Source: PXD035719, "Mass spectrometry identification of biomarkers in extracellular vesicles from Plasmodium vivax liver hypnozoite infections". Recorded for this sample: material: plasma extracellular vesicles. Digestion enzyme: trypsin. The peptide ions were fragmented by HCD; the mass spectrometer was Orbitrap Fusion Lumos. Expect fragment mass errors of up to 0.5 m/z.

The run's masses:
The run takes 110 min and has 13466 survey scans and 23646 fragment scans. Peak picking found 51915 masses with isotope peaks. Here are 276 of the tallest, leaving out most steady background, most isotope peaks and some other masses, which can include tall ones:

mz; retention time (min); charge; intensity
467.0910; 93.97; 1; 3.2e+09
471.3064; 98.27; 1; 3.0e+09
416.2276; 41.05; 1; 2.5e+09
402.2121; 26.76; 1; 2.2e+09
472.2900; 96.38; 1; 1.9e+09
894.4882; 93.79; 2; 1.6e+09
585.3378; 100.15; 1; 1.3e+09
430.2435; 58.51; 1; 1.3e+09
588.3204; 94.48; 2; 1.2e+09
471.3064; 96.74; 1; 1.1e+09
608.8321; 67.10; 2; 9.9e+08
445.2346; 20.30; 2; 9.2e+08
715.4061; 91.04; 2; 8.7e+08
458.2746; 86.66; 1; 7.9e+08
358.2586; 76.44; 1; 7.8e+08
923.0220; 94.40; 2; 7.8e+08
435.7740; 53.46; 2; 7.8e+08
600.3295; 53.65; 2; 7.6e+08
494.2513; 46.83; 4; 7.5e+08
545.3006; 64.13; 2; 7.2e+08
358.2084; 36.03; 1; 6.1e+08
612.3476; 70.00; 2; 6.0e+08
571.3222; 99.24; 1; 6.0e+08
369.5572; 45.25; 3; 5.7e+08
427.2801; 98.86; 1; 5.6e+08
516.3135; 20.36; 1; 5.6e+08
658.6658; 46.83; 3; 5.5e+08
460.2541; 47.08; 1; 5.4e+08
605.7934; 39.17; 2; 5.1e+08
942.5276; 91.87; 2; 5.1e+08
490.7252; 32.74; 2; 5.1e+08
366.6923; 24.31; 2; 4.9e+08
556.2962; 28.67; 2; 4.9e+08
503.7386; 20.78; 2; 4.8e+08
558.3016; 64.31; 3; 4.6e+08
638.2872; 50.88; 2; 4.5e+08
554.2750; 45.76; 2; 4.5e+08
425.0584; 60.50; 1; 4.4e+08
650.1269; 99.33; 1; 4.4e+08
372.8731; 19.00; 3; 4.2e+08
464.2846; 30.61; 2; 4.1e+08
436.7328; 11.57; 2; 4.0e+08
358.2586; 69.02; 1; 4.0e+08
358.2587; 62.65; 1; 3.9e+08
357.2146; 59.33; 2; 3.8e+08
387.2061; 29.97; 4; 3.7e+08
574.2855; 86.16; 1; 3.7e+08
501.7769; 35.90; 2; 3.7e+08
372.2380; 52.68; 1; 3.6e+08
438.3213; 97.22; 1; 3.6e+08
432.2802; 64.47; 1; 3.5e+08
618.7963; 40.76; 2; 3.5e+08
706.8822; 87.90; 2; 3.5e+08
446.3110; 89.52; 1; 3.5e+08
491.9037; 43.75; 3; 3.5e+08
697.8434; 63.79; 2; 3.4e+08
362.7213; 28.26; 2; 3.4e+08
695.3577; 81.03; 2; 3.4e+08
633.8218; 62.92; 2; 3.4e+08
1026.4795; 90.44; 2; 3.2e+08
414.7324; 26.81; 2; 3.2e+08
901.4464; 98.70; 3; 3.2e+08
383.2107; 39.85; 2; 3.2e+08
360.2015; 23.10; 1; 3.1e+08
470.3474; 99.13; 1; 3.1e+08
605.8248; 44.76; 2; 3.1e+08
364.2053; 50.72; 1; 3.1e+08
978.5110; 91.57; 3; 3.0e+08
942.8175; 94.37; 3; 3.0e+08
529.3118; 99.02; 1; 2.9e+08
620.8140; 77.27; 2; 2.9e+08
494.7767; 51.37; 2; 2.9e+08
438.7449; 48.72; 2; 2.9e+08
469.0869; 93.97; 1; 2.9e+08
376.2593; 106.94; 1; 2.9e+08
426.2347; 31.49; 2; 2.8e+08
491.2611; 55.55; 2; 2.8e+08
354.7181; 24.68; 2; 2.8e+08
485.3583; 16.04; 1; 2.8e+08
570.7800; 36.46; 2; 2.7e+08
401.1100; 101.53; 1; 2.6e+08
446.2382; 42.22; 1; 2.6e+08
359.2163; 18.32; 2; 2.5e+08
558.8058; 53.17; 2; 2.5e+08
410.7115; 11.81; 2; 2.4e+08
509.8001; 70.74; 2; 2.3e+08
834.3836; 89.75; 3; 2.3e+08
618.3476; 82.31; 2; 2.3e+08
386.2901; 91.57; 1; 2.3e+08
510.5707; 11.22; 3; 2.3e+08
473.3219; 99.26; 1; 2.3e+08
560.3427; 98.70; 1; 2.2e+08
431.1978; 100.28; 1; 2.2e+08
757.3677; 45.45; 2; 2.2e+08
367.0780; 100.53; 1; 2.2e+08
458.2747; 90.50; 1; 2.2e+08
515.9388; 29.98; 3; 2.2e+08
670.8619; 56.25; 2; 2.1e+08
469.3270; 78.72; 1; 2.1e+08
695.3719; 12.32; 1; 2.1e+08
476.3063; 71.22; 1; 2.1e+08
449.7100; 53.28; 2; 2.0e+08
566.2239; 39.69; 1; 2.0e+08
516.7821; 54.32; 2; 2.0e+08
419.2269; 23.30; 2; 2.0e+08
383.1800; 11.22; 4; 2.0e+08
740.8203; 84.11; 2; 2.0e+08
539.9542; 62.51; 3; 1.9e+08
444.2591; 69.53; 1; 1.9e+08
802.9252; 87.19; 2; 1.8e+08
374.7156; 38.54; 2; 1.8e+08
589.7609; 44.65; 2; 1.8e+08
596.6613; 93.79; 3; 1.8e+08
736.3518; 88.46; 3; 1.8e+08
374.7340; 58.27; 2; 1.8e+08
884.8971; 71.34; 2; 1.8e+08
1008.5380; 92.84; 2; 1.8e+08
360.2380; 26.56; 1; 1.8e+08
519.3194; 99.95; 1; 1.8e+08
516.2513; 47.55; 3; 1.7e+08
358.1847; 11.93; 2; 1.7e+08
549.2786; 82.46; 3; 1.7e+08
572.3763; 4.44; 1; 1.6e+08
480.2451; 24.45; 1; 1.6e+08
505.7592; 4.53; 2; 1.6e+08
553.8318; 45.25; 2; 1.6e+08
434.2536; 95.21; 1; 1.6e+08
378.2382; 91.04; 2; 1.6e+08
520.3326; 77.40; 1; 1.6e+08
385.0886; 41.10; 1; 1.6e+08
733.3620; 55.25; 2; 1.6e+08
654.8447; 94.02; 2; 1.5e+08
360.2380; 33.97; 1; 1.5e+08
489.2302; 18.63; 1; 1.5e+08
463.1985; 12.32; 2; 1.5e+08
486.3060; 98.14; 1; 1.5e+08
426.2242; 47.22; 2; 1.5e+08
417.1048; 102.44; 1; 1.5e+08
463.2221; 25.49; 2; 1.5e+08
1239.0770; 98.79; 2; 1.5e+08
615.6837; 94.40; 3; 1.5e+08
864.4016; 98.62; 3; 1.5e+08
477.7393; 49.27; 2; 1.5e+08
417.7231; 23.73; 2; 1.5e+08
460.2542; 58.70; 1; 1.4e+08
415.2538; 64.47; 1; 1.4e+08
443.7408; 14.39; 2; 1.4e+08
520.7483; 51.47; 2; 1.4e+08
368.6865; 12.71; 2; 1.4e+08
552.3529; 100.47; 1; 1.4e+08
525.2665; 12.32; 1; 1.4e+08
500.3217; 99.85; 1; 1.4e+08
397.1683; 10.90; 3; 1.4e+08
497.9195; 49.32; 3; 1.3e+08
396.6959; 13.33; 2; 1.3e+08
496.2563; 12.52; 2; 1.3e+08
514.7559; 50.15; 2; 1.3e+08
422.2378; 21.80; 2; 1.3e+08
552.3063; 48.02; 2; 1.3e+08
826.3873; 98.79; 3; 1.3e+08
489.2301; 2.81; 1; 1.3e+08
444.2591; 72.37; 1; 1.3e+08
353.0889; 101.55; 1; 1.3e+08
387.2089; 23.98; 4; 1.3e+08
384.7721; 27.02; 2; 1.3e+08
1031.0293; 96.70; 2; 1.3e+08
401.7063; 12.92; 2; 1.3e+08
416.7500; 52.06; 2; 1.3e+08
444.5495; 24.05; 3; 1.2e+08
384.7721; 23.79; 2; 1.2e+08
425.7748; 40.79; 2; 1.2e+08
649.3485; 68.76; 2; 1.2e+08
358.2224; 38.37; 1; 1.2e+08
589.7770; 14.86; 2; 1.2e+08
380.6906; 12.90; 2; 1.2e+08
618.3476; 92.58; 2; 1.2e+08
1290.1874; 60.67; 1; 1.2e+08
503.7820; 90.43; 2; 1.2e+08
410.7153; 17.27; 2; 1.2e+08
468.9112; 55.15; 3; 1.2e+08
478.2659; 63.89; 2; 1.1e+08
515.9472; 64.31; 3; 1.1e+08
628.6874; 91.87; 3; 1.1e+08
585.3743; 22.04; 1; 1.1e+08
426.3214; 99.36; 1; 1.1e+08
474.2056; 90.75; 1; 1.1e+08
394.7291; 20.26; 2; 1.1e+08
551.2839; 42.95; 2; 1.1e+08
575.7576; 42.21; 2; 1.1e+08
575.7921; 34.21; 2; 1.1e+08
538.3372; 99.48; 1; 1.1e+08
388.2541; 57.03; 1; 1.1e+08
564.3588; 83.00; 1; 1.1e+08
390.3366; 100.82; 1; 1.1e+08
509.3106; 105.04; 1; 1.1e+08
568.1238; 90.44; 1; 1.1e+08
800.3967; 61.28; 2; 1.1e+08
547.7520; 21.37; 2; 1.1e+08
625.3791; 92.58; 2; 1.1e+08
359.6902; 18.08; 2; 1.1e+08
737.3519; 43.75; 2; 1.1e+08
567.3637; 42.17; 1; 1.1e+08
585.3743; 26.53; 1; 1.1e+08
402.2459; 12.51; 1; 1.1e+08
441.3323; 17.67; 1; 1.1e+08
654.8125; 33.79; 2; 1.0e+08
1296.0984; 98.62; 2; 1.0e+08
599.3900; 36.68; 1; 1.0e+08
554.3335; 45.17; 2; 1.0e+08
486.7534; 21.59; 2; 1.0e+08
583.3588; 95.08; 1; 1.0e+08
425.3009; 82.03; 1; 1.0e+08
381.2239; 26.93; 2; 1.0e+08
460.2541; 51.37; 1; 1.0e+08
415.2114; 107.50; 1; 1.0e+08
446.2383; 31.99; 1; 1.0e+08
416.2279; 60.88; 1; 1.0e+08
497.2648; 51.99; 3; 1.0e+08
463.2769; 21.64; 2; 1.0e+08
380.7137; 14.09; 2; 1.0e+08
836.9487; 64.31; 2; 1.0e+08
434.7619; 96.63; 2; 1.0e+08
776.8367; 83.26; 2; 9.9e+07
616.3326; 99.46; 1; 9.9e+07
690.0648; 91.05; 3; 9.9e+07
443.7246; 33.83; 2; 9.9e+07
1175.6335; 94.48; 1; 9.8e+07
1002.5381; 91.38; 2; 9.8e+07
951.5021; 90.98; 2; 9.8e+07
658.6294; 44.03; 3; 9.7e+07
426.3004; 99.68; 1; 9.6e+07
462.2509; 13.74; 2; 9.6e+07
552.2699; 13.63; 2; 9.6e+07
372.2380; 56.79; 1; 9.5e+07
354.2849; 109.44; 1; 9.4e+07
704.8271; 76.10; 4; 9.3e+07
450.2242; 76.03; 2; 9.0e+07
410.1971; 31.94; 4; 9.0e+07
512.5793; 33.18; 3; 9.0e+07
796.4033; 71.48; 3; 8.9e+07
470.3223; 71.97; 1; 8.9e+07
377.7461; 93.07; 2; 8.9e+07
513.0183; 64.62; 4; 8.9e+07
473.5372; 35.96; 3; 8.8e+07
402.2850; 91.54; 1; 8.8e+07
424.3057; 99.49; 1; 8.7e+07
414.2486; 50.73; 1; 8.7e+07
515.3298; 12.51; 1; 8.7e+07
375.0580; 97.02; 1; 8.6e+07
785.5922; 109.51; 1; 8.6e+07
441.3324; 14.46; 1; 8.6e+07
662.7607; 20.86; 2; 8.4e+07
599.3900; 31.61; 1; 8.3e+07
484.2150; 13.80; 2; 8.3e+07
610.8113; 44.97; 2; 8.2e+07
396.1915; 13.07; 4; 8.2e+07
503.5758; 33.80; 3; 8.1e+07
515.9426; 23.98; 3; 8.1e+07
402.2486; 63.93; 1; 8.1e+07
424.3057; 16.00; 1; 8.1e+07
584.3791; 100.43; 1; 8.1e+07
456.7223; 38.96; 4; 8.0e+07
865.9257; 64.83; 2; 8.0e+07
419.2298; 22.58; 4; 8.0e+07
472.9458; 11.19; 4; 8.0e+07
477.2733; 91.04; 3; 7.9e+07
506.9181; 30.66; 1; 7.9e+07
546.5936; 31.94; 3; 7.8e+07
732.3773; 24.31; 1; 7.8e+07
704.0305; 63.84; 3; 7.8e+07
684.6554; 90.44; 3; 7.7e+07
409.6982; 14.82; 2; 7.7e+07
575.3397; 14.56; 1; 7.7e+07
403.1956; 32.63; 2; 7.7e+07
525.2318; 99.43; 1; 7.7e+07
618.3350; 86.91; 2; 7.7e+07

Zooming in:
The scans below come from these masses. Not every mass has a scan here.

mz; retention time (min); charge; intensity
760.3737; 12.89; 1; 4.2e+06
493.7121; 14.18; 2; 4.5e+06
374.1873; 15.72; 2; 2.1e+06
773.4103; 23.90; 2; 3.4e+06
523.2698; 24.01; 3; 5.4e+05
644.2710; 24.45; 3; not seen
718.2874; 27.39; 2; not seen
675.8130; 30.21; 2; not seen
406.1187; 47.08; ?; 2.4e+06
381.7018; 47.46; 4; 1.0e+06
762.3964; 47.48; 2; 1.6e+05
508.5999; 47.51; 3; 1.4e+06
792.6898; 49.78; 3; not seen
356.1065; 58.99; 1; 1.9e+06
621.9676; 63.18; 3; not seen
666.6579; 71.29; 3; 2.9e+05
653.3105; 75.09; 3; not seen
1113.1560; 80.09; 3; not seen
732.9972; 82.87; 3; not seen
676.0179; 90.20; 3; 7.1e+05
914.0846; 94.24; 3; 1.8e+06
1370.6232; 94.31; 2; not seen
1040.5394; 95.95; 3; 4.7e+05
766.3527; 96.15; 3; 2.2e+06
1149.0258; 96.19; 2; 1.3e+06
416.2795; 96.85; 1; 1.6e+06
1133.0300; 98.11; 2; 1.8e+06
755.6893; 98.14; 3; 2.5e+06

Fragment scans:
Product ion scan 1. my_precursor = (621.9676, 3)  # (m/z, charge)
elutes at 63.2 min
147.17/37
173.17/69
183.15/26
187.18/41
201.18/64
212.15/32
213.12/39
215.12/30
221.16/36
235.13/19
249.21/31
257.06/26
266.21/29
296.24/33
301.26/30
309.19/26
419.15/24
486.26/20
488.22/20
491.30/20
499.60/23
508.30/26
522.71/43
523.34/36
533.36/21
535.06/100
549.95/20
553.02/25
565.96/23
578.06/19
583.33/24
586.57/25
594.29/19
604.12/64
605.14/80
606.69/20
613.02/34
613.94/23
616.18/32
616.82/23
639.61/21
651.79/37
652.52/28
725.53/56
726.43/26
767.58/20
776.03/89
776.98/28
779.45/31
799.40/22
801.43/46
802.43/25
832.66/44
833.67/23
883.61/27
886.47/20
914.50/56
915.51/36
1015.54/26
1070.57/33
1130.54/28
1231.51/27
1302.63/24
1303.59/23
Possible sequences:
  VTITFATDESGNHTGWK: very strong
What each peak is: 776.03: y14++, 173.17: a2, 201.18: b2, 725.53: y13++, 832.66: y15++, 651.79: y12++, 147.17: y1, 296.24: y8+++ or b3-H2O, 1130.54: y10, 1231.51: y11, 508.30: y9++, 183.15: b2-H2O, 1015.54: y9, 553.02: b11-H2O++, 1302.63: y12, 565.96: y10++, 1303.59: y12 iso1, 799.40: y7, 533.36: b10++, 886.47: y8, 491.30: y4

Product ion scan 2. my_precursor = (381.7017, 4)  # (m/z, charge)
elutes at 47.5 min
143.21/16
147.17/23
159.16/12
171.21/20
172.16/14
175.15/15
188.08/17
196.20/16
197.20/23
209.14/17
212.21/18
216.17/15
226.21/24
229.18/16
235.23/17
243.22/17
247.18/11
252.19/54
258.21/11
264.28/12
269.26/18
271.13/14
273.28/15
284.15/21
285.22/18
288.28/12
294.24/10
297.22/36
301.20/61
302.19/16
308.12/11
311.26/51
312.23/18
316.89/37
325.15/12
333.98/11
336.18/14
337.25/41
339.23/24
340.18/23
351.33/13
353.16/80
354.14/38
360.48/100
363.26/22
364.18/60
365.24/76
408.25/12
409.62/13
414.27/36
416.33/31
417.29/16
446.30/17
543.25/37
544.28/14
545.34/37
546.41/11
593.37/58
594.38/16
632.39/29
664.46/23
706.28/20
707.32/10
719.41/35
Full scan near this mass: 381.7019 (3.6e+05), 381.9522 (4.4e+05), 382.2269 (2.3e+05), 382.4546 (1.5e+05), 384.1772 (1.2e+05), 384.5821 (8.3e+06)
Possible sequences:
  YHLEYVSSELRK: very strong
What each peak is: 360.48: y6++, 301.20: b2, 316.89: y5++, 543.25: b4, 545.34: y4, 414.27: b3, 719.41: y6, 416.33: y3, 632.39: y5, 147.17: y1, 706.28: b5, 544.28: b4 iso1, 546.41: y4 iso1, 707.32: b5 iso1

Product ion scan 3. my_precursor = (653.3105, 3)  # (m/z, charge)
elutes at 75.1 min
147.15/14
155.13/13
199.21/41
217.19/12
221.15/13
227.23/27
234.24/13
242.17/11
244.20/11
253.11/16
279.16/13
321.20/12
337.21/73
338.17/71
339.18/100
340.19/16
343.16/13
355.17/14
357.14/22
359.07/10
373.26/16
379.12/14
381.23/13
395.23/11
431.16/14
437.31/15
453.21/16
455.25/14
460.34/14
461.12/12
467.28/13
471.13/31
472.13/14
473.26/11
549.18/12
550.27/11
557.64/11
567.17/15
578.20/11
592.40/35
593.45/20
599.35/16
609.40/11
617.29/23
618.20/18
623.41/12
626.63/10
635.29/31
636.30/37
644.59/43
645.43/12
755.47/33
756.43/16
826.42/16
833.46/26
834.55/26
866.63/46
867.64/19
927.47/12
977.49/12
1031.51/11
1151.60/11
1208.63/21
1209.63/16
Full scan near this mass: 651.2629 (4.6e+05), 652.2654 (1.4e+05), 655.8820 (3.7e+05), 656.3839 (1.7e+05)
Possible sequences:
  LLFQM(+15.99)DSSATAYGSTISK, carrying a sodium ion in place of a proton (+21.982 Da) at an undetermined site: weak
What each peak is: 866.63: y16++, 199.21: a2, 592.40: y6, 755.47: y7, 227.23: b2, 756.43: y7 iso1, 826.42: y8, 567.17: b10++, 147.15: y1, 234.24: y2, 927.47: y9, 217.19: y2-NH3, 1031.51: b9

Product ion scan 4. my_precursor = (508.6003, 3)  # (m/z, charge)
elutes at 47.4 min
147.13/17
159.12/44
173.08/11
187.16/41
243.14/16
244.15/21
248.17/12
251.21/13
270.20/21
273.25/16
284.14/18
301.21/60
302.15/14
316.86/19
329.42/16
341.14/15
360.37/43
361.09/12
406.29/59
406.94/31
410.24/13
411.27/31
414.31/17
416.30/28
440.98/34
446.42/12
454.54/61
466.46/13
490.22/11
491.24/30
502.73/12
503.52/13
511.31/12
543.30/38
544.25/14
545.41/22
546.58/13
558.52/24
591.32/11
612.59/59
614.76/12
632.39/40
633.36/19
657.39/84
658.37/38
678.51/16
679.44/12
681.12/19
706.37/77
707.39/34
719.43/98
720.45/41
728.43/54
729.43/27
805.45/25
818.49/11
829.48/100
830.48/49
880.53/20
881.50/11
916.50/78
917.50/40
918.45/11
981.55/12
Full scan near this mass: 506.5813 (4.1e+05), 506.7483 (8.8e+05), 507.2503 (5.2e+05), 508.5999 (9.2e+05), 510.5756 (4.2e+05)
The same neutral mass as scan 2, at another charge and at about the same time. The peaks in common include that scan's b5, y1, y3, y4, y5, y5++, y6 and y6++.
Possible sequences:
  YHLEYVSSELRK: very strong
What each peak is: 719.43: y6, 706.37: b5, 454.54: y11+++, 301.21: b2, 612.59: y10++, 360.37: y6++, 720.45: y6 iso1, 632.39: y5, 543.30: b4, 707.39: b5 iso1, 491.24: y8++, 416.30: y3, 805.45: b6, 545.41: y4, 316.86: y5++, 681.12: y11++, 633.36: y5 iso1, 414.31: b3, 147.13: y1, 273.25: y4++ or a2, 544.25: b4 iso1, 410.24: y7++, 502.73: prec-H2O+++, 981.55: y8, 818.49: y7, 490.22: b8++

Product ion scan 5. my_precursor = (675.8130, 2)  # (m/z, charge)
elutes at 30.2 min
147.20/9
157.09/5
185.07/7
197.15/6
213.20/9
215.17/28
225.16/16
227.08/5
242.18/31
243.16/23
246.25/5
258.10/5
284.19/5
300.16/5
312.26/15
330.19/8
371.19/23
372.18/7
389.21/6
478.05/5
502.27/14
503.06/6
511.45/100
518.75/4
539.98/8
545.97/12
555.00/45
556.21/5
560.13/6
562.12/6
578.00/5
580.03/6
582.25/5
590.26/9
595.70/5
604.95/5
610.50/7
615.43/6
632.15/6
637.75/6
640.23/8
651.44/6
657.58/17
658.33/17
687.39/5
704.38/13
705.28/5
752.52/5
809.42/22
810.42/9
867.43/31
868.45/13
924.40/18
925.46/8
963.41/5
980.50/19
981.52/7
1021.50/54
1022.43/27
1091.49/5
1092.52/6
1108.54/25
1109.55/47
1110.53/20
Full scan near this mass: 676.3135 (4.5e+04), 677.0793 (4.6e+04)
Possible sequences:
  ELSPDGTM(+31.99)NQVK: moderate
What each peak is: 511.45: y9++, 1021.50: y9, 555.00: y10++, 215.17: a2, 1022.43: y9 iso1, 1108.54: y10, 243.16: b2, 809.42: y7, 924.40: y8, 225.16: b2-H2O, 312.26: b3-H2O, 502.27: y9-H2O++, 545.97: y10-H2O++, 147.20: y1, 810.42: y7 iso1, 925.46: y8 iso1, 330.19: b3, 651.44: y5, 1091.49: y10-NH3, 246.25: y2, 752.52: y6

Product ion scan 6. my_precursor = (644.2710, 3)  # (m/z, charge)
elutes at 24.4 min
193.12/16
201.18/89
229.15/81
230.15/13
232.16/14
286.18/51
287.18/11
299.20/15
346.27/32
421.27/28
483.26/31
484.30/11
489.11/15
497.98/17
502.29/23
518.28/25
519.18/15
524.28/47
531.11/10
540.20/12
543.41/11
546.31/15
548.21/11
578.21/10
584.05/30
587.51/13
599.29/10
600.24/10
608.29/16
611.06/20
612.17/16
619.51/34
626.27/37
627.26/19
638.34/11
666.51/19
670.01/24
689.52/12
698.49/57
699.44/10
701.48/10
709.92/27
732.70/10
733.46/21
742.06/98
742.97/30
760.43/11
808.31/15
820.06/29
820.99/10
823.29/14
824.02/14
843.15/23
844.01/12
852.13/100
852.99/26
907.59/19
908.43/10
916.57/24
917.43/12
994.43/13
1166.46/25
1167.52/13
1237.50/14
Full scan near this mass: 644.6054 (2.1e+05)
Possible sequences:
  VEGYSGTAGDSM(+15.99)NYHNGR: very strong
What each peak is: 852.13: y16++, 742.06: y14++, 201.18: a2, 229.15: b2, 698.49: y13++, 286.18: b3, 619.51: y11++, 346.27: y3, 483.26: y4, 584.05: y10++, 421.27: a4, 518.28: b5-H2O, 1166.46: y10, 670.01: y12++, 916.57: y17++, 907.59: y17-H2O++ or y7, 497.98: y8++, 1237.50: y11, 232.16: y2, 823.29: y15++, 994.43: y8, 1167.52: y10 iso1, 760.43: y6, 638.34: prec-H2O+++, 484.30: y4 iso1

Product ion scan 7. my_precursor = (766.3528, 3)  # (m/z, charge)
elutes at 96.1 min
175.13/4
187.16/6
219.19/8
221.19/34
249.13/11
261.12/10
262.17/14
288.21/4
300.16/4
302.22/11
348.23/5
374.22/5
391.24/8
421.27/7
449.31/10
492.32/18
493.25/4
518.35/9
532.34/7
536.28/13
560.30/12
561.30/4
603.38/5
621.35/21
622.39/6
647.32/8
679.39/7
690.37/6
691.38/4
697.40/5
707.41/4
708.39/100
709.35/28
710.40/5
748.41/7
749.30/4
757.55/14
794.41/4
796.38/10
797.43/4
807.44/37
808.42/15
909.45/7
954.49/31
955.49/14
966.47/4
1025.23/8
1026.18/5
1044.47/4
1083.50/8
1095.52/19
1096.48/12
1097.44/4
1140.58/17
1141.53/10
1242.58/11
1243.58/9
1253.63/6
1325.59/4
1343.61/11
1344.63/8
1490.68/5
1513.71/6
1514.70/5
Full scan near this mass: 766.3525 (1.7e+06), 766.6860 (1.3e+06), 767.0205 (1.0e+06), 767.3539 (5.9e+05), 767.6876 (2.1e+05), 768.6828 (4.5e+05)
Possible sequences:
  TFPGFFSPM(+31.99)LGEFVSETESR: strong
What each peak is: 708.39: y6, 807.44: y7, 221.19: a2, 954.49: y8, 709.35: y6 iso1, 621.35: y5, 492.32: y4, 1140.58: y10, 808.42: y7 iso1, 262.17: y2, 757.55: y13++, 955.49: y8 iso1, 249.13: b2, 1343.61: b12, 1141.53: y10 iso1, 1025.23: y18++, 1344.63: b12 iso1, 1083.50: y9, 391.24: y3, 532.34: b5-H2O, 748.41: y13-H2O++, 679.39: b6-H2O, 1513.71: y13, 690.37: y6-H2O, 622.39: y5 iso1, 1253.63: y11, 697.40: b6, 374.22: y3-NH3, 603.38: y5-H2O, 1514.70: y13 iso1, 1490.68: b13, 175.13: y1, 493.25: y4 iso1, 1325.59: b12-H2O, 1044.47: b9

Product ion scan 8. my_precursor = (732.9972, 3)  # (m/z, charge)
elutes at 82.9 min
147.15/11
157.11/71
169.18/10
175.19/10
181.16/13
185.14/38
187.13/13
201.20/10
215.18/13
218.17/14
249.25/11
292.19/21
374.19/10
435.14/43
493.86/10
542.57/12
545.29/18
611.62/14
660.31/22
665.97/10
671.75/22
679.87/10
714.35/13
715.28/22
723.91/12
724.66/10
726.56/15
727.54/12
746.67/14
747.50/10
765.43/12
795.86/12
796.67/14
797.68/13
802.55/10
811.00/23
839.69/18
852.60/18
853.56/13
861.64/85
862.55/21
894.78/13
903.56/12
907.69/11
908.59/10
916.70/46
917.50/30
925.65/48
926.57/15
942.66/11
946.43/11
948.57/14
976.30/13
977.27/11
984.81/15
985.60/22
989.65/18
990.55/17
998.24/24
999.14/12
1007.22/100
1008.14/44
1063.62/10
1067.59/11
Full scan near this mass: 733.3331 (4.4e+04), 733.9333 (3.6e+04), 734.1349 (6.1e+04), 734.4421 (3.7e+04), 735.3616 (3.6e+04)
Possible sequences: no reliable match

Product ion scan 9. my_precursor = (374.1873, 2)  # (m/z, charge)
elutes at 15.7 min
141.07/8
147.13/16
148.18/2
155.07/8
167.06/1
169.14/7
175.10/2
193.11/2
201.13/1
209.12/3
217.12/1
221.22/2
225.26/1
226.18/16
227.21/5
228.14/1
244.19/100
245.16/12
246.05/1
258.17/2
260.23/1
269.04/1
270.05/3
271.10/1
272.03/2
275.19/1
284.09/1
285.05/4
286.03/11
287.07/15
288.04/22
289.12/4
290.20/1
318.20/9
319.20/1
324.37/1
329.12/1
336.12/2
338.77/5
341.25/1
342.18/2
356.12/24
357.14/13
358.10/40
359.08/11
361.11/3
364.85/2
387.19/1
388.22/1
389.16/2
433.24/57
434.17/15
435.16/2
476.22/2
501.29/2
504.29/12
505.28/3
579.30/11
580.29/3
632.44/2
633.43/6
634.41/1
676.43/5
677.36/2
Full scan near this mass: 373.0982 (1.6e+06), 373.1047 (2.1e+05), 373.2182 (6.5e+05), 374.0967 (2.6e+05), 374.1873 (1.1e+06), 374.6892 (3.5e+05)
Possible sequences:
  APGYDPK: very strong
What each peak is: 244.19: y2, 226.18: b3, 147.13: y1, 504.29: b5, 579.30: y5, 141.07: a2, 169.14: b2, 676.43: y6, 338.77: y6++, 580.29: y5 iso1, 209.12: b3-NH3, 677.36: y6 iso1

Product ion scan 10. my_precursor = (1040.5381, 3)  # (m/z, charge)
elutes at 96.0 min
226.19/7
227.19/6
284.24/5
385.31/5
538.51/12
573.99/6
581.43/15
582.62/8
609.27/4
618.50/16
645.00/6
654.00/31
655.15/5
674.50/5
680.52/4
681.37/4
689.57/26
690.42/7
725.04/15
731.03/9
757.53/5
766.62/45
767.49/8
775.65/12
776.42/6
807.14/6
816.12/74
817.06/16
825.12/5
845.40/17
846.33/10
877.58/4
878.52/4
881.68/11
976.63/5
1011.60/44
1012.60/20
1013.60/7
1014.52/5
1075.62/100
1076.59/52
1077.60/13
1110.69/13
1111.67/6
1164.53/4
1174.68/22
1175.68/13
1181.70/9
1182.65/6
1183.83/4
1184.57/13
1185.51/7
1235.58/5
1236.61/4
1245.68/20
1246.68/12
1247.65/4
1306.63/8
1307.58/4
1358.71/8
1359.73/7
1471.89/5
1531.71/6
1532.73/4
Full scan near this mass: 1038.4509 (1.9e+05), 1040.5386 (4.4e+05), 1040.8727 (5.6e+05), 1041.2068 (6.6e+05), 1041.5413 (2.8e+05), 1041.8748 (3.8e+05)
Possible sequences:
  AVLTM(+15.99)DETGTEAAAATVLLAVPYSM(+15.99)PPIVR: strong
What each peak is: 1075.62: y9, 816.12: b17-H2O++, 1076.59: y9 iso1, 766.62: b16-H2O++, 654.00: b13++, 689.57: b14++, 1174.68: y10, 1245.68: y11, 618.50: b12++, 581.43: y5, 725.04: b15++, 1175.68: y10 iso1, 1246.68: y11 iso1, 538.51: y9++, 775.65: b16++, 881.68: b18++, 1358.71: y12, 1306.63: b13, 582.62: y5 iso1, 1531.71: b16-H2O, 1235.58: b12, 825.12: b17++, 284.24: b3, 1471.89: y13, 385.31: b4, 1532.73: b16-H2O iso1, 877.58: b8, 1307.58: b13 iso1, 1164.53: b11, 1236.61: b12 iso1

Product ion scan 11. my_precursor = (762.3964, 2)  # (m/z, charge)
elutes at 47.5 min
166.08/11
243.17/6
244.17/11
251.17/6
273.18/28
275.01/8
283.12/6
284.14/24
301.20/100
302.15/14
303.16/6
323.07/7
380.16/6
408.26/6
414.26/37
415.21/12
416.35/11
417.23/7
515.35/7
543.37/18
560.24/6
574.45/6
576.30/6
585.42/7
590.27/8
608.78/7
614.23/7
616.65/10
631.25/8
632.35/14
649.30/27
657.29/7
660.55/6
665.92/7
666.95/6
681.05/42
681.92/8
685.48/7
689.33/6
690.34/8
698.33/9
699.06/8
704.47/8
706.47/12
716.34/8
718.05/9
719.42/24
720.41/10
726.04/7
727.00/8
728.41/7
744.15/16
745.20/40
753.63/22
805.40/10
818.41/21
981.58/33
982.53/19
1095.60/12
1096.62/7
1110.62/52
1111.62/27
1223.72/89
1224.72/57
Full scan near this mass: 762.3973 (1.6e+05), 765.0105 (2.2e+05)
The same neutral mass as scan 2, at another charge and at about the same time. The peaks in common include that scan's b2, b3, b4, b5, y3, y5 and y6.
Possible sequences:
  YHLEYVSSELRK: very strong
What each peak is: 301.20: b2, 1223.72: y10, 1224.72: y10 iso1, 1110.62: y9, 681.05: y11++, 414.26: b3, 981.58: y8, 273.18: a2, 1111.62: y9 iso1, 284.14: b2-NH3, 719.42: y6, 753.63: prec-H2O++, 818.41: y7, 982.53: y8 iso1, 543.37: b4, 632.35: y5, 415.21: b3 iso1, 706.47: b5, 416.35: y3, 805.40: b6, 720.41: y6 iso1, 515.35: a4, 283.12: b2-H2O

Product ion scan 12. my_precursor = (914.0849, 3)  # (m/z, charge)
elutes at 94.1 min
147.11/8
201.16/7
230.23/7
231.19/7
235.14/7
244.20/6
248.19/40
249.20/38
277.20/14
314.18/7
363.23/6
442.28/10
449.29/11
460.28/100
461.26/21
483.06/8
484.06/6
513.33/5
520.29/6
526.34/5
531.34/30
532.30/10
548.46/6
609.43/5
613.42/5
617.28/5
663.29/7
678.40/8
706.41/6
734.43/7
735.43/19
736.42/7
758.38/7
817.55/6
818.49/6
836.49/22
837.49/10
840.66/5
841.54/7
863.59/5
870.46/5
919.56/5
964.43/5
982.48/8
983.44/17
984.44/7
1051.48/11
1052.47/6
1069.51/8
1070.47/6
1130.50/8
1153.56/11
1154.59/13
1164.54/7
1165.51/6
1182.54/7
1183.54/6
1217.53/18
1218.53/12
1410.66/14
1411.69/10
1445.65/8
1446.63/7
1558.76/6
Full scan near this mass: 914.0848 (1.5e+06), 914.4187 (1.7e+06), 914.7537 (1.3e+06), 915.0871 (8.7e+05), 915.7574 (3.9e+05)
Possible sequences:
  YLGDVDATM(+15.99)SILDISM(+31.99)MTGFAPDTK: weak
  YLGDVDATM(+15.99)SILDISMM(+31.99)TGFAPDTK: weak
The fragments leave the site open.
What each peak is, taking the likeliest candidate: 460.28: y4, 248.19: y2, 531.34: y5, 836.49: y8, 461.26: y4 iso1, 735.43: y7, 1217.53: y11, 1410.66: b13, 277.20: b2, 1154.59: a11, 1218.53: y11 iso1, 1051.48: b10-H2O, 449.29: b4, 1411.69: b13 iso1, 837.49: y8 iso1, 442.28: y4-H2O, 532.30: y5 iso1, 147.11: y1, 1130.50: y10, 982.48: b9, 678.40: y6, 1445.65: y13, 1069.51: b10, 734.43: b7, 1446.63: y13 iso1, 736.42: y7 iso1, 1182.54: b11, 1164.54: b11-H2O, 663.29: b6, 230.23: y2-H2O, 1052.47: b10-H2O iso1, 818.49: y8-H2O, 1165.51: b11-H2O iso1, 1183.54: b11 iso1, 520.29: a5, 1558.76: y14, 363.23: y3, 1070.47: b10 iso1, 548.46: b5, 609.43: y11++, 964.43: b9-H2O, 513.33: y5-H2O

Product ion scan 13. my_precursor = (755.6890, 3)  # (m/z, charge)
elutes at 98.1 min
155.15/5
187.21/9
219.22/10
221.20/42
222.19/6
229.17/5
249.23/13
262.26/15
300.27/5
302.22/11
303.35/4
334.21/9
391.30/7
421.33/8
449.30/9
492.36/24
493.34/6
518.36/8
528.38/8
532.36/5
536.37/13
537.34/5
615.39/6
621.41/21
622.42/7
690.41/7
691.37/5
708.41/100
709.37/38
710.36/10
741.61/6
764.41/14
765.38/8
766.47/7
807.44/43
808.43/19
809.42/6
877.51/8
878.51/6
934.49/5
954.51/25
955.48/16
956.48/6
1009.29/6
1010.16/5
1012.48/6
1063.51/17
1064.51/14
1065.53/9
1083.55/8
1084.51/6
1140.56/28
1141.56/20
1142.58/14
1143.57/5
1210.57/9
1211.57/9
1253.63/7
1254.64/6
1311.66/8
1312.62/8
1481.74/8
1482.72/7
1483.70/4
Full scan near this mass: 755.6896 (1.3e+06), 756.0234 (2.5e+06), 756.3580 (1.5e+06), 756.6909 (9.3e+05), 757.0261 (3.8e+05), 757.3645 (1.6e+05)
Against scan 7, the neutral mass is about 31.99 Da lighter. Recurring here: scan 7's y4, y5, y6, y7, y8, y9, y10 and y11. Shifted by that mass, divided by the ion's charge: scan 7's b9 to 1012.48, b12 to 1311.66, y13 to 1481.74, y13++ to 741.61, y18++ to 1009.29.
Possible sequences:
  TFPGFFSPMLGEFVSETESR: very strong
What each peak is: 708.41: y6, 807.44: y7, 221.20: a2, 709.37: y6 iso1, 1140.56: y10, 954.51: y8, 492.36: y4, 621.41: y5, 1141.56: y10 iso1, 808.43: y7 iso1, 955.48: y8 iso1, 262.26: y2, 249.23: b2, 1312.62: b12 iso1, 1083.55: y9, 1311.66: b12, 1481.74: y13, 690.41: y6-H2O, 622.42: y5 iso1, 1253.63: y11, 1482.72: y13 iso1, 391.30: y3, 741.61: y13++, 493.34: y4 iso1, 1009.29: y18++, 1254.64: y11 iso1, 1084.51: y9 iso1, 1012.48: b9, 532.36: b5-H2O

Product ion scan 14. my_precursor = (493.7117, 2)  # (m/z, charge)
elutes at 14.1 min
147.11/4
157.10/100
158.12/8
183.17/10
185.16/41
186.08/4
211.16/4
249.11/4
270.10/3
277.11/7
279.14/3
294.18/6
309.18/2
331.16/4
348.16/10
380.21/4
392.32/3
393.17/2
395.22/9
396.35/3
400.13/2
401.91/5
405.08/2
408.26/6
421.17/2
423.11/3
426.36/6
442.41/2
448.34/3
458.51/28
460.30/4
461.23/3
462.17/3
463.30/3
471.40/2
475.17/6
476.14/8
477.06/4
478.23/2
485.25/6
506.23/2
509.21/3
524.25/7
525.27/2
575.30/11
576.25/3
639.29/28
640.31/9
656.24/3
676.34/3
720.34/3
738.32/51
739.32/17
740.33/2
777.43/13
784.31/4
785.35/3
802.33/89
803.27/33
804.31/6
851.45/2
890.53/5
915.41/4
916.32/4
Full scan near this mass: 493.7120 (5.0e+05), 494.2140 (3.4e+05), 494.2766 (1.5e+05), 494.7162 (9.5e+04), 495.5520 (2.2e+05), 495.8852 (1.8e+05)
Possible sequences:
  ALM(+31.99)DETM(+15.99)K: strong
What each peak is: 157.10: a2, 802.33: y6, 185.16: b2, 803.27: y6 iso1, 458.51: y7++, 639.29: y5, 348.16: b3, 395.22: y3, 640.31: y5 iso1, 277.11: y2-NH3, 524.25: y4, 294.18: y2, 147.11: y1, 915.41: y7, 784.31: y6-H2O, 463.30: b4, 396.35: y3 iso1, 506.23: y4-H2O, 525.27: y4 iso1

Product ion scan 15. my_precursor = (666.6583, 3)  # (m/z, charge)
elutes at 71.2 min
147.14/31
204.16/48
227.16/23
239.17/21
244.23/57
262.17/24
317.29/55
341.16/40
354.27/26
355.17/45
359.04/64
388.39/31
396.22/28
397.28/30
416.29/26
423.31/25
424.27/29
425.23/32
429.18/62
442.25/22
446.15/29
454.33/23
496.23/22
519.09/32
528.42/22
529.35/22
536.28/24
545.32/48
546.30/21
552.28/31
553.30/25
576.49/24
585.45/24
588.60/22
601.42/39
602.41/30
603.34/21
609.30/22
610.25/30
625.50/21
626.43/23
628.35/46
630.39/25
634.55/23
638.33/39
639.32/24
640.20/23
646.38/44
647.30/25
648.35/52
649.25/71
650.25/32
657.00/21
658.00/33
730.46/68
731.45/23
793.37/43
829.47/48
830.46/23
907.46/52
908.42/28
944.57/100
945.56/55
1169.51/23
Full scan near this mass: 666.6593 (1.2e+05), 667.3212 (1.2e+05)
Possible sequences:
  SRSDVTM(+15.99)NFDVENAVLGK: very strong
What each peak is: 944.57: y9, 730.46: y7, 429.18: b4-NH3, 244.23: b2, 945.56: y9 iso1, 317.29: y3, 907.46: b8, 545.32: b5, 204.16: y2, 829.47: y8, 628.35: b6-H2O, 646.38: b6, 793.37: b7, 601.42: y6, 147.14: y1, 397.28: b7++, 446.15: b4, 908.42: b8 iso1, 416.29: y4, 647.30: b6 iso1, 576.49: b10-H2O++, 585.45: b10++, 227.16: b2-NH3, 454.33: b8++, 1169.51: b10, 731.45: y7 iso1, 830.46: y8 iso1

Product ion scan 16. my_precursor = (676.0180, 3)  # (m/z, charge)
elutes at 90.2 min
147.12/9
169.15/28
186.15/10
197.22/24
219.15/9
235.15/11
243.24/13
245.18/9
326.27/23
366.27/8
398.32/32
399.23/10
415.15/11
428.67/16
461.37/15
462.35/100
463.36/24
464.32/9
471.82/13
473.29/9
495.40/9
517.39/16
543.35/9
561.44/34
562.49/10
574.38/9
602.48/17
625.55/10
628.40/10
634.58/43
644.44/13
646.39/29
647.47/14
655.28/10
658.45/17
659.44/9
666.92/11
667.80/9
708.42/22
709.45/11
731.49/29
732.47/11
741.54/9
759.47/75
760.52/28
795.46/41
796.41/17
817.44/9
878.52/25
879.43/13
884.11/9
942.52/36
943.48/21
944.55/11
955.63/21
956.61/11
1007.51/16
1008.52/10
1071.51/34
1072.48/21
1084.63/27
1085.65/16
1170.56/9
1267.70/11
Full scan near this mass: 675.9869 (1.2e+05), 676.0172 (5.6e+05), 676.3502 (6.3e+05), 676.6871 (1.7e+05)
Possible sequences:
  GKFALEIPVEFSM(+15.99)VPM(+15.99)AK: very strong
What each peak is: 462.35: y4, 759.47: b7, 634.58: y11++, 795.46: y7, 942.52: y8, 561.44: y5, 1071.51: y9, 398.32: y7++, 731.49: a7, 646.39: b6, 760.52: b7 iso1, 169.15: b2-NH3, 1084.63: b10, 463.36: y4 iso1, 708.42: y6, 943.48: y8 iso1, 1072.48: y9 iso1, 955.63: b9, 796.41: y7 iso1, 517.39: b5, 1085.65: b10 iso1, 647.47: b6 iso1, 471.82: y8++, 709.45: y6 iso1, 956.61: b9 iso1, 1267.70: y11, 562.49: y5 iso1, 628.40: b6-H2O, 625.55: y11-H2O++, 186.15: b2, 1170.56: y10, 147.12: y1, 741.54: b7-H2O

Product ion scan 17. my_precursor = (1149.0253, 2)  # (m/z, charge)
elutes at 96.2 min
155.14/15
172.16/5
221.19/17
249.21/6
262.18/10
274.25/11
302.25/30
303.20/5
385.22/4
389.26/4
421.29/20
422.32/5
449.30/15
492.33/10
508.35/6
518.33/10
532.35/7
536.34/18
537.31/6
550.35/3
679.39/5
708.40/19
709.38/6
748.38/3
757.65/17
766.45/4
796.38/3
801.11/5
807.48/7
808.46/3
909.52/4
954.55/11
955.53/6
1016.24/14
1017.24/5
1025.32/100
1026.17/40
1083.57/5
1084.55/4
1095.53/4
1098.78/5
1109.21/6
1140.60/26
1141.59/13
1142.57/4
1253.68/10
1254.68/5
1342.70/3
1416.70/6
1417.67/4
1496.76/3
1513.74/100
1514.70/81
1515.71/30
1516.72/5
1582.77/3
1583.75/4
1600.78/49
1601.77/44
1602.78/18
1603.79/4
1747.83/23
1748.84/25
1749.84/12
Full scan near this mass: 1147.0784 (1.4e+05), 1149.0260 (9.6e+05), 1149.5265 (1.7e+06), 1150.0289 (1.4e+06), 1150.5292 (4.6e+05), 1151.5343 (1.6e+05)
The same neutral mass as scan 7, at another charge and at about the same time. Recurring here: that scan's y7, y8, y9, y10, y11, y13, y13++ and y18++.
Possible sequences:
  TFPGFFSPM(+31.99)LGEFVSETESR: strong
What each peak is: 1025.32: y18++, 1513.74: y13, 1514.70: y13 iso1, 1600.78: y14, 1601.77: y14 iso1, 1140.60: y10, 1748.84: y15 iso1, 1747.83: y15, 708.40: y6, 221.19: a2, 757.65: y13++, 1016.24: y18-H2O++, 1141.59: y10 iso1, 954.55: y8, 492.33: y4, 262.18: y2, 1253.68: y11, 807.48: y7, 532.35: b5-H2O, 955.53: y8 iso1, 1416.70: y12, 709.38: y6 iso1, 249.21: b2, 1083.57: y9, 1254.68: y11 iso1, 801.11: y14++, 1098.78: y19++, 679.39: b6-H2O, 1417.67: y12 iso1, 766.45: b7-H2O, 385.22: b4-H2O, 1583.75: y14-NH3, 1084.55: y9 iso1, 808.46: y7 iso1, 1582.77: y14-H2O, 550.35: b5, 748.38: y13-H2O++, 1496.76: y13-NH3

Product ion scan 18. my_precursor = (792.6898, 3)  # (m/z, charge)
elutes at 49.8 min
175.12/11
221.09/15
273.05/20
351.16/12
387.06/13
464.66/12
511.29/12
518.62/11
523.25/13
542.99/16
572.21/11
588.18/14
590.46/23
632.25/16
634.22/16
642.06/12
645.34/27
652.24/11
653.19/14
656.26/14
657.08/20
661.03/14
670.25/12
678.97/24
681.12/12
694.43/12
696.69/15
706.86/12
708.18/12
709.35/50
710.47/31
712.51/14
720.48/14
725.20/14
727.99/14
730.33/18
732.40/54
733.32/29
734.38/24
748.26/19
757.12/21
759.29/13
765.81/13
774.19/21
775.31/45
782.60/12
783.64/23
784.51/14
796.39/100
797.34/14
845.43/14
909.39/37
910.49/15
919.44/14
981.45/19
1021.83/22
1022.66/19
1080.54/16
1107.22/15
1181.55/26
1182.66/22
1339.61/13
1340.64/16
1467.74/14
Possible sequences:
  YGLSC(+57.02)ERDVTTGQLSGESNM(+15.99)R: very strong
What each peak is: 796.39: y7, 732.40: y20-H2O+++, 709.35: y6, 909.39: y8, 1181.55: b10, 1182.66: b10 iso1, 981.45: b8, 1080.54: b9, 910.49: y8 iso1, 221.09: b2, 1107.22: y20++, 1467.74: b13, 797.34: y7 iso1, 523.25: y4, 1339.61: b12, 670.25: b12++, 642.06: b11++, 175.12: y1, 652.24: y5

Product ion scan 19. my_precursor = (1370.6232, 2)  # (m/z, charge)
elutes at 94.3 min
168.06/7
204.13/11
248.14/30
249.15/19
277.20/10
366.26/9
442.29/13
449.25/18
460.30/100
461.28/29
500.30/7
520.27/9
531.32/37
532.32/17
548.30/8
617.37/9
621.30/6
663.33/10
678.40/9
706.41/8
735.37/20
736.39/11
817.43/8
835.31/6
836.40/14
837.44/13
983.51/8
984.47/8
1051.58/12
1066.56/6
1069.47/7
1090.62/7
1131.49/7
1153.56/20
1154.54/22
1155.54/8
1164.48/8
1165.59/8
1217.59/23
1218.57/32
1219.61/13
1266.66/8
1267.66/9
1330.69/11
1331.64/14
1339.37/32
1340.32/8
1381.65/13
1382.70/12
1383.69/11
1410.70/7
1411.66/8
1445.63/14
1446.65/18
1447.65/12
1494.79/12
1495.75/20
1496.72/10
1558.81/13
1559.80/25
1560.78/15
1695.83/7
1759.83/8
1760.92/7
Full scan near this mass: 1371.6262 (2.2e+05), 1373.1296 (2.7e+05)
Possible sequences:
  YLGDVDATM(+15.99)SILDISMM(+31.99)TGFAPDTK: weak
  YLGDVDATM(+15.99)SILDISM(+31.99)MTGFAPDTK: weak
The fragments leave the site open.
What each peak is, taking the likeliest candidate: 460.30: y4, 531.32: y5, 248.14: y2, 461.28: y4 iso1, 1217.59: y11, 1154.54: a11, 1495.75: a14, 735.37: y7, 449.25: b4, 532.32: y5 iso1, 836.40: y8, 1445.63: y13, 1558.81: y14, 442.29: y4-H2O, 1051.58: b10-H2O, 736.39: y7 iso1, 1330.69: y12, 277.20: b2, 663.33: b6, 678.40: y6, 520.27: a5, 1267.66: a12, 817.43: b8-H2O, 548.30: b5, 1164.48: b11-H2O, 706.41: a7, 1069.47: b10, 1410.70: b13, 835.31: b8

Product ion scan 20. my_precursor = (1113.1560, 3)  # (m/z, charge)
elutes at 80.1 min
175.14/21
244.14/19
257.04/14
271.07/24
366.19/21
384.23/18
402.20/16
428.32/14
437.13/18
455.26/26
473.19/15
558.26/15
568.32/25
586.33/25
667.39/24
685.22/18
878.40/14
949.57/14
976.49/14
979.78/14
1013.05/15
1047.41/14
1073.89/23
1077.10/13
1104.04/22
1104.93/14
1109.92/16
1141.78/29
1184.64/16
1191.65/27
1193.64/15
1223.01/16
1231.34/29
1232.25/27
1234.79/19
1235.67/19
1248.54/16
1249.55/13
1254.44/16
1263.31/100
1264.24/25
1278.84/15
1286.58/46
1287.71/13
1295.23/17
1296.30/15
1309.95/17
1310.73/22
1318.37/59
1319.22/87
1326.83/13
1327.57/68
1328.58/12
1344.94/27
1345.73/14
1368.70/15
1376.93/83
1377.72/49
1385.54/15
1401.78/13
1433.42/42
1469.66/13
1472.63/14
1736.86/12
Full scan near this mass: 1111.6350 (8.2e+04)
Possible sequences:
  GTAGDALVQGSVEEGTEYTSHSNM(+15.99)QFSTFDR: very strong
What each peak is: 1263.31: y22++, 1376.93: y24++, 1286.58: a14, 1433.42: y25++, 1141.78: y19++, 455.26: b6-H2O, 586.33: b7, 568.32: b7-H2O, 667.39: b8-H2O, 175.14: y1, 1234.79: y21++, 437.13: y3, 384.23: b5-H2O, 685.22: b8, 1248.54: y10, 402.20: b5, 1385.54: y11, 558.26: a7, 473.19: b6, 979.78: y26+++, 1047.41: y8, 1472.63: y12 or b16, 1077.10: y18++, 1249.55: y10 iso1, 1736.86: y14

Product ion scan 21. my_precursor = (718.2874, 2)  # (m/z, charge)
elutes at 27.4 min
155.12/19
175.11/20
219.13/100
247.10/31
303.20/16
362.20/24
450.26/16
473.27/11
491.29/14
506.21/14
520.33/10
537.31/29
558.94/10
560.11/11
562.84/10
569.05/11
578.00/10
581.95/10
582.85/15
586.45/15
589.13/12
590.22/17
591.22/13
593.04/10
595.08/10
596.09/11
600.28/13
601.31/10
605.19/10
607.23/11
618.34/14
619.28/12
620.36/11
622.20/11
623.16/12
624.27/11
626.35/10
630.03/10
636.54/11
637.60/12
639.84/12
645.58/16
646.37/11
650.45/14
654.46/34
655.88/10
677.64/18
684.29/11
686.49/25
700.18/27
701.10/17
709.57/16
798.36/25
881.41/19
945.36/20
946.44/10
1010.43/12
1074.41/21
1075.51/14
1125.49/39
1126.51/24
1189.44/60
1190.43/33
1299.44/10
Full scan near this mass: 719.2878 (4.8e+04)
Possible sequences: unidentified

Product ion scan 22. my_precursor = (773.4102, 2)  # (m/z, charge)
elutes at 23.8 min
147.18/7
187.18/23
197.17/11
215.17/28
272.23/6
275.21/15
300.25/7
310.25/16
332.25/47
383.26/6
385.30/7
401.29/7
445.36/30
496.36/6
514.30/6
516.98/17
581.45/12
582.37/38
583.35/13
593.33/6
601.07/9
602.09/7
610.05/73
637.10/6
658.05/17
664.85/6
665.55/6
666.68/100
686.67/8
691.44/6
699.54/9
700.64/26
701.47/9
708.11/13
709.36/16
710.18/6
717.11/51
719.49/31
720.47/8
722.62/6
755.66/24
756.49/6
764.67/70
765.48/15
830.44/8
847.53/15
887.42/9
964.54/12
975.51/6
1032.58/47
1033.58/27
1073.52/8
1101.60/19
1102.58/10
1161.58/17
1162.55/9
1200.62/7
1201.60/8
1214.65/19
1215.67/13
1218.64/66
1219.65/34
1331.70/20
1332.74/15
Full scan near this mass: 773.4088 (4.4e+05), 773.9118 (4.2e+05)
Possible sequences:
  LTIGEGQQHHLGGAK: very strong
What each peak is: 666.68: y13++, 610.05: y12++, 764.67: prec-H2O++, 1218.64: y12, 717.11: y14++, 1032.58: y10, 332.25: y4, 582.37: y6, 1219.65: y12 iso1, 719.49: y7, 445.36: y5, 215.17: b2, 1033.58: y10 iso1, 700.64: b14++, 187.18: a2, 1331.70: y13, 1101.60: b10, 1214.65: b11, 516.98: y10++, 1161.58: y11, 310.25: b3-H2O, 847.53: y8, 275.21: y3, 1332.74: y13 iso1, 583.35: y6 iso1, 1215.67: b11 iso1, 708.11: y14-H2O++, 964.54: b9, 581.45: y11++, 197.17: b2-H2O, 1102.58: b10 iso1, 699.54: b7, 1162.55: y11 iso1, 601.07: y12-H2O++, 720.47: y7 iso1, 830.44: y8-NH3, 1201.60: y12-NH3, 385.30: b4, 300.25: a3, 147.18: y1, 1200.62: y12-H2O, 975.51: y9, 514.30: b5, 664.85: b13++, 496.36: b5-H2O

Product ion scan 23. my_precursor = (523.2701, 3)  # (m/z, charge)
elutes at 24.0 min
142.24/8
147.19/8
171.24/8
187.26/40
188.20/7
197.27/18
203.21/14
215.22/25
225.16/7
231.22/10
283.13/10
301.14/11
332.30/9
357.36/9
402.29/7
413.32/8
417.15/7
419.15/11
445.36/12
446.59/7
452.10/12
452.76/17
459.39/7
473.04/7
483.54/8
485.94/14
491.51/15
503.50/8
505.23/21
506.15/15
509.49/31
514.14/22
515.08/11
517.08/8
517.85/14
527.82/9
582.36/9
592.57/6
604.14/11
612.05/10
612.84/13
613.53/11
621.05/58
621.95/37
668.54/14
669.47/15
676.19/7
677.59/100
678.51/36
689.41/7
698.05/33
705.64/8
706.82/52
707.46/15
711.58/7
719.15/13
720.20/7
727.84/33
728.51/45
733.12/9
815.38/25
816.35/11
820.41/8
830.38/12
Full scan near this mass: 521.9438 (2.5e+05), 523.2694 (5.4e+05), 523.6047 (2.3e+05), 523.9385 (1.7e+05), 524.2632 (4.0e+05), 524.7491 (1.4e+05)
Possible sequences: unidentified

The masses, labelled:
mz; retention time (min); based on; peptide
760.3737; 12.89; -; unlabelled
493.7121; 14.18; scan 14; ALM(+31.99)DETM(+15.99)K
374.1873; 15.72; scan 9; APGYDPK
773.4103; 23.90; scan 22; LTIGEGQQHHLGGAK
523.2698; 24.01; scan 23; unlabelled
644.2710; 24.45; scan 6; VEGYSGTAGDSM(+15.99)NYHNGR
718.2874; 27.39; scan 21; unlabelled
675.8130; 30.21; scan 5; ELSPDGTM(+31.99)NQVK (uncertain)
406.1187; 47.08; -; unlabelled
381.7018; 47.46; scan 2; YHLEYVSSELRK
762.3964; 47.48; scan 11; YHLEYVSSELRK
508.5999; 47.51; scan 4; YHLEYVSSELRK
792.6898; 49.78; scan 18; YGLSC(+57.02)ERDVTTGQLSGESNM(+15.99)R
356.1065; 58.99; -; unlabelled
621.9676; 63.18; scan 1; VTITFATDESGNHTGWK
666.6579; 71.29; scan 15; SRSDVTM(+15.99)NFDVENAVLGK
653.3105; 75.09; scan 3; LLFQM(+15.99)DSSATAYGSTISK + a sodium ion in place of a proton (+21.982 Da) (site open) (only a guess)
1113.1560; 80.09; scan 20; GTAGDALVQGSVEEGTEYTSHSNM(+15.99)QFSTFDR
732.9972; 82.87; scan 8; unlabelled
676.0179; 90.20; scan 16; GKFALEIPVEFSM(+15.99)VPM(+15.99)AK
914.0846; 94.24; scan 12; YLGDVDATM(+15.99)SILDISM(+31.99)MTGFAPDTK (site uncertain)
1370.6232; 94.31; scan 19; YLGDVDATM(+15.99)SILDISMM(+31.99)TGFAPDTK (site uncertain)
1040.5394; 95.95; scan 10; AVLTM(+15.99)DETGTEAAAATVLLAVPYSM(+15.99)PPIVR
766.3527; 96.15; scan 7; TFPGFFSPM(+31.99)LGEFVSETESR
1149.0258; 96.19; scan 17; TFPGFFSPM(+31.99)LGEFVSETESR
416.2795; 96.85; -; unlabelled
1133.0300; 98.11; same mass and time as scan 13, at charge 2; TFPGFFSPMLGEFVSETESR
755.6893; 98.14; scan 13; TFPGFFSPMLGEFVSETESR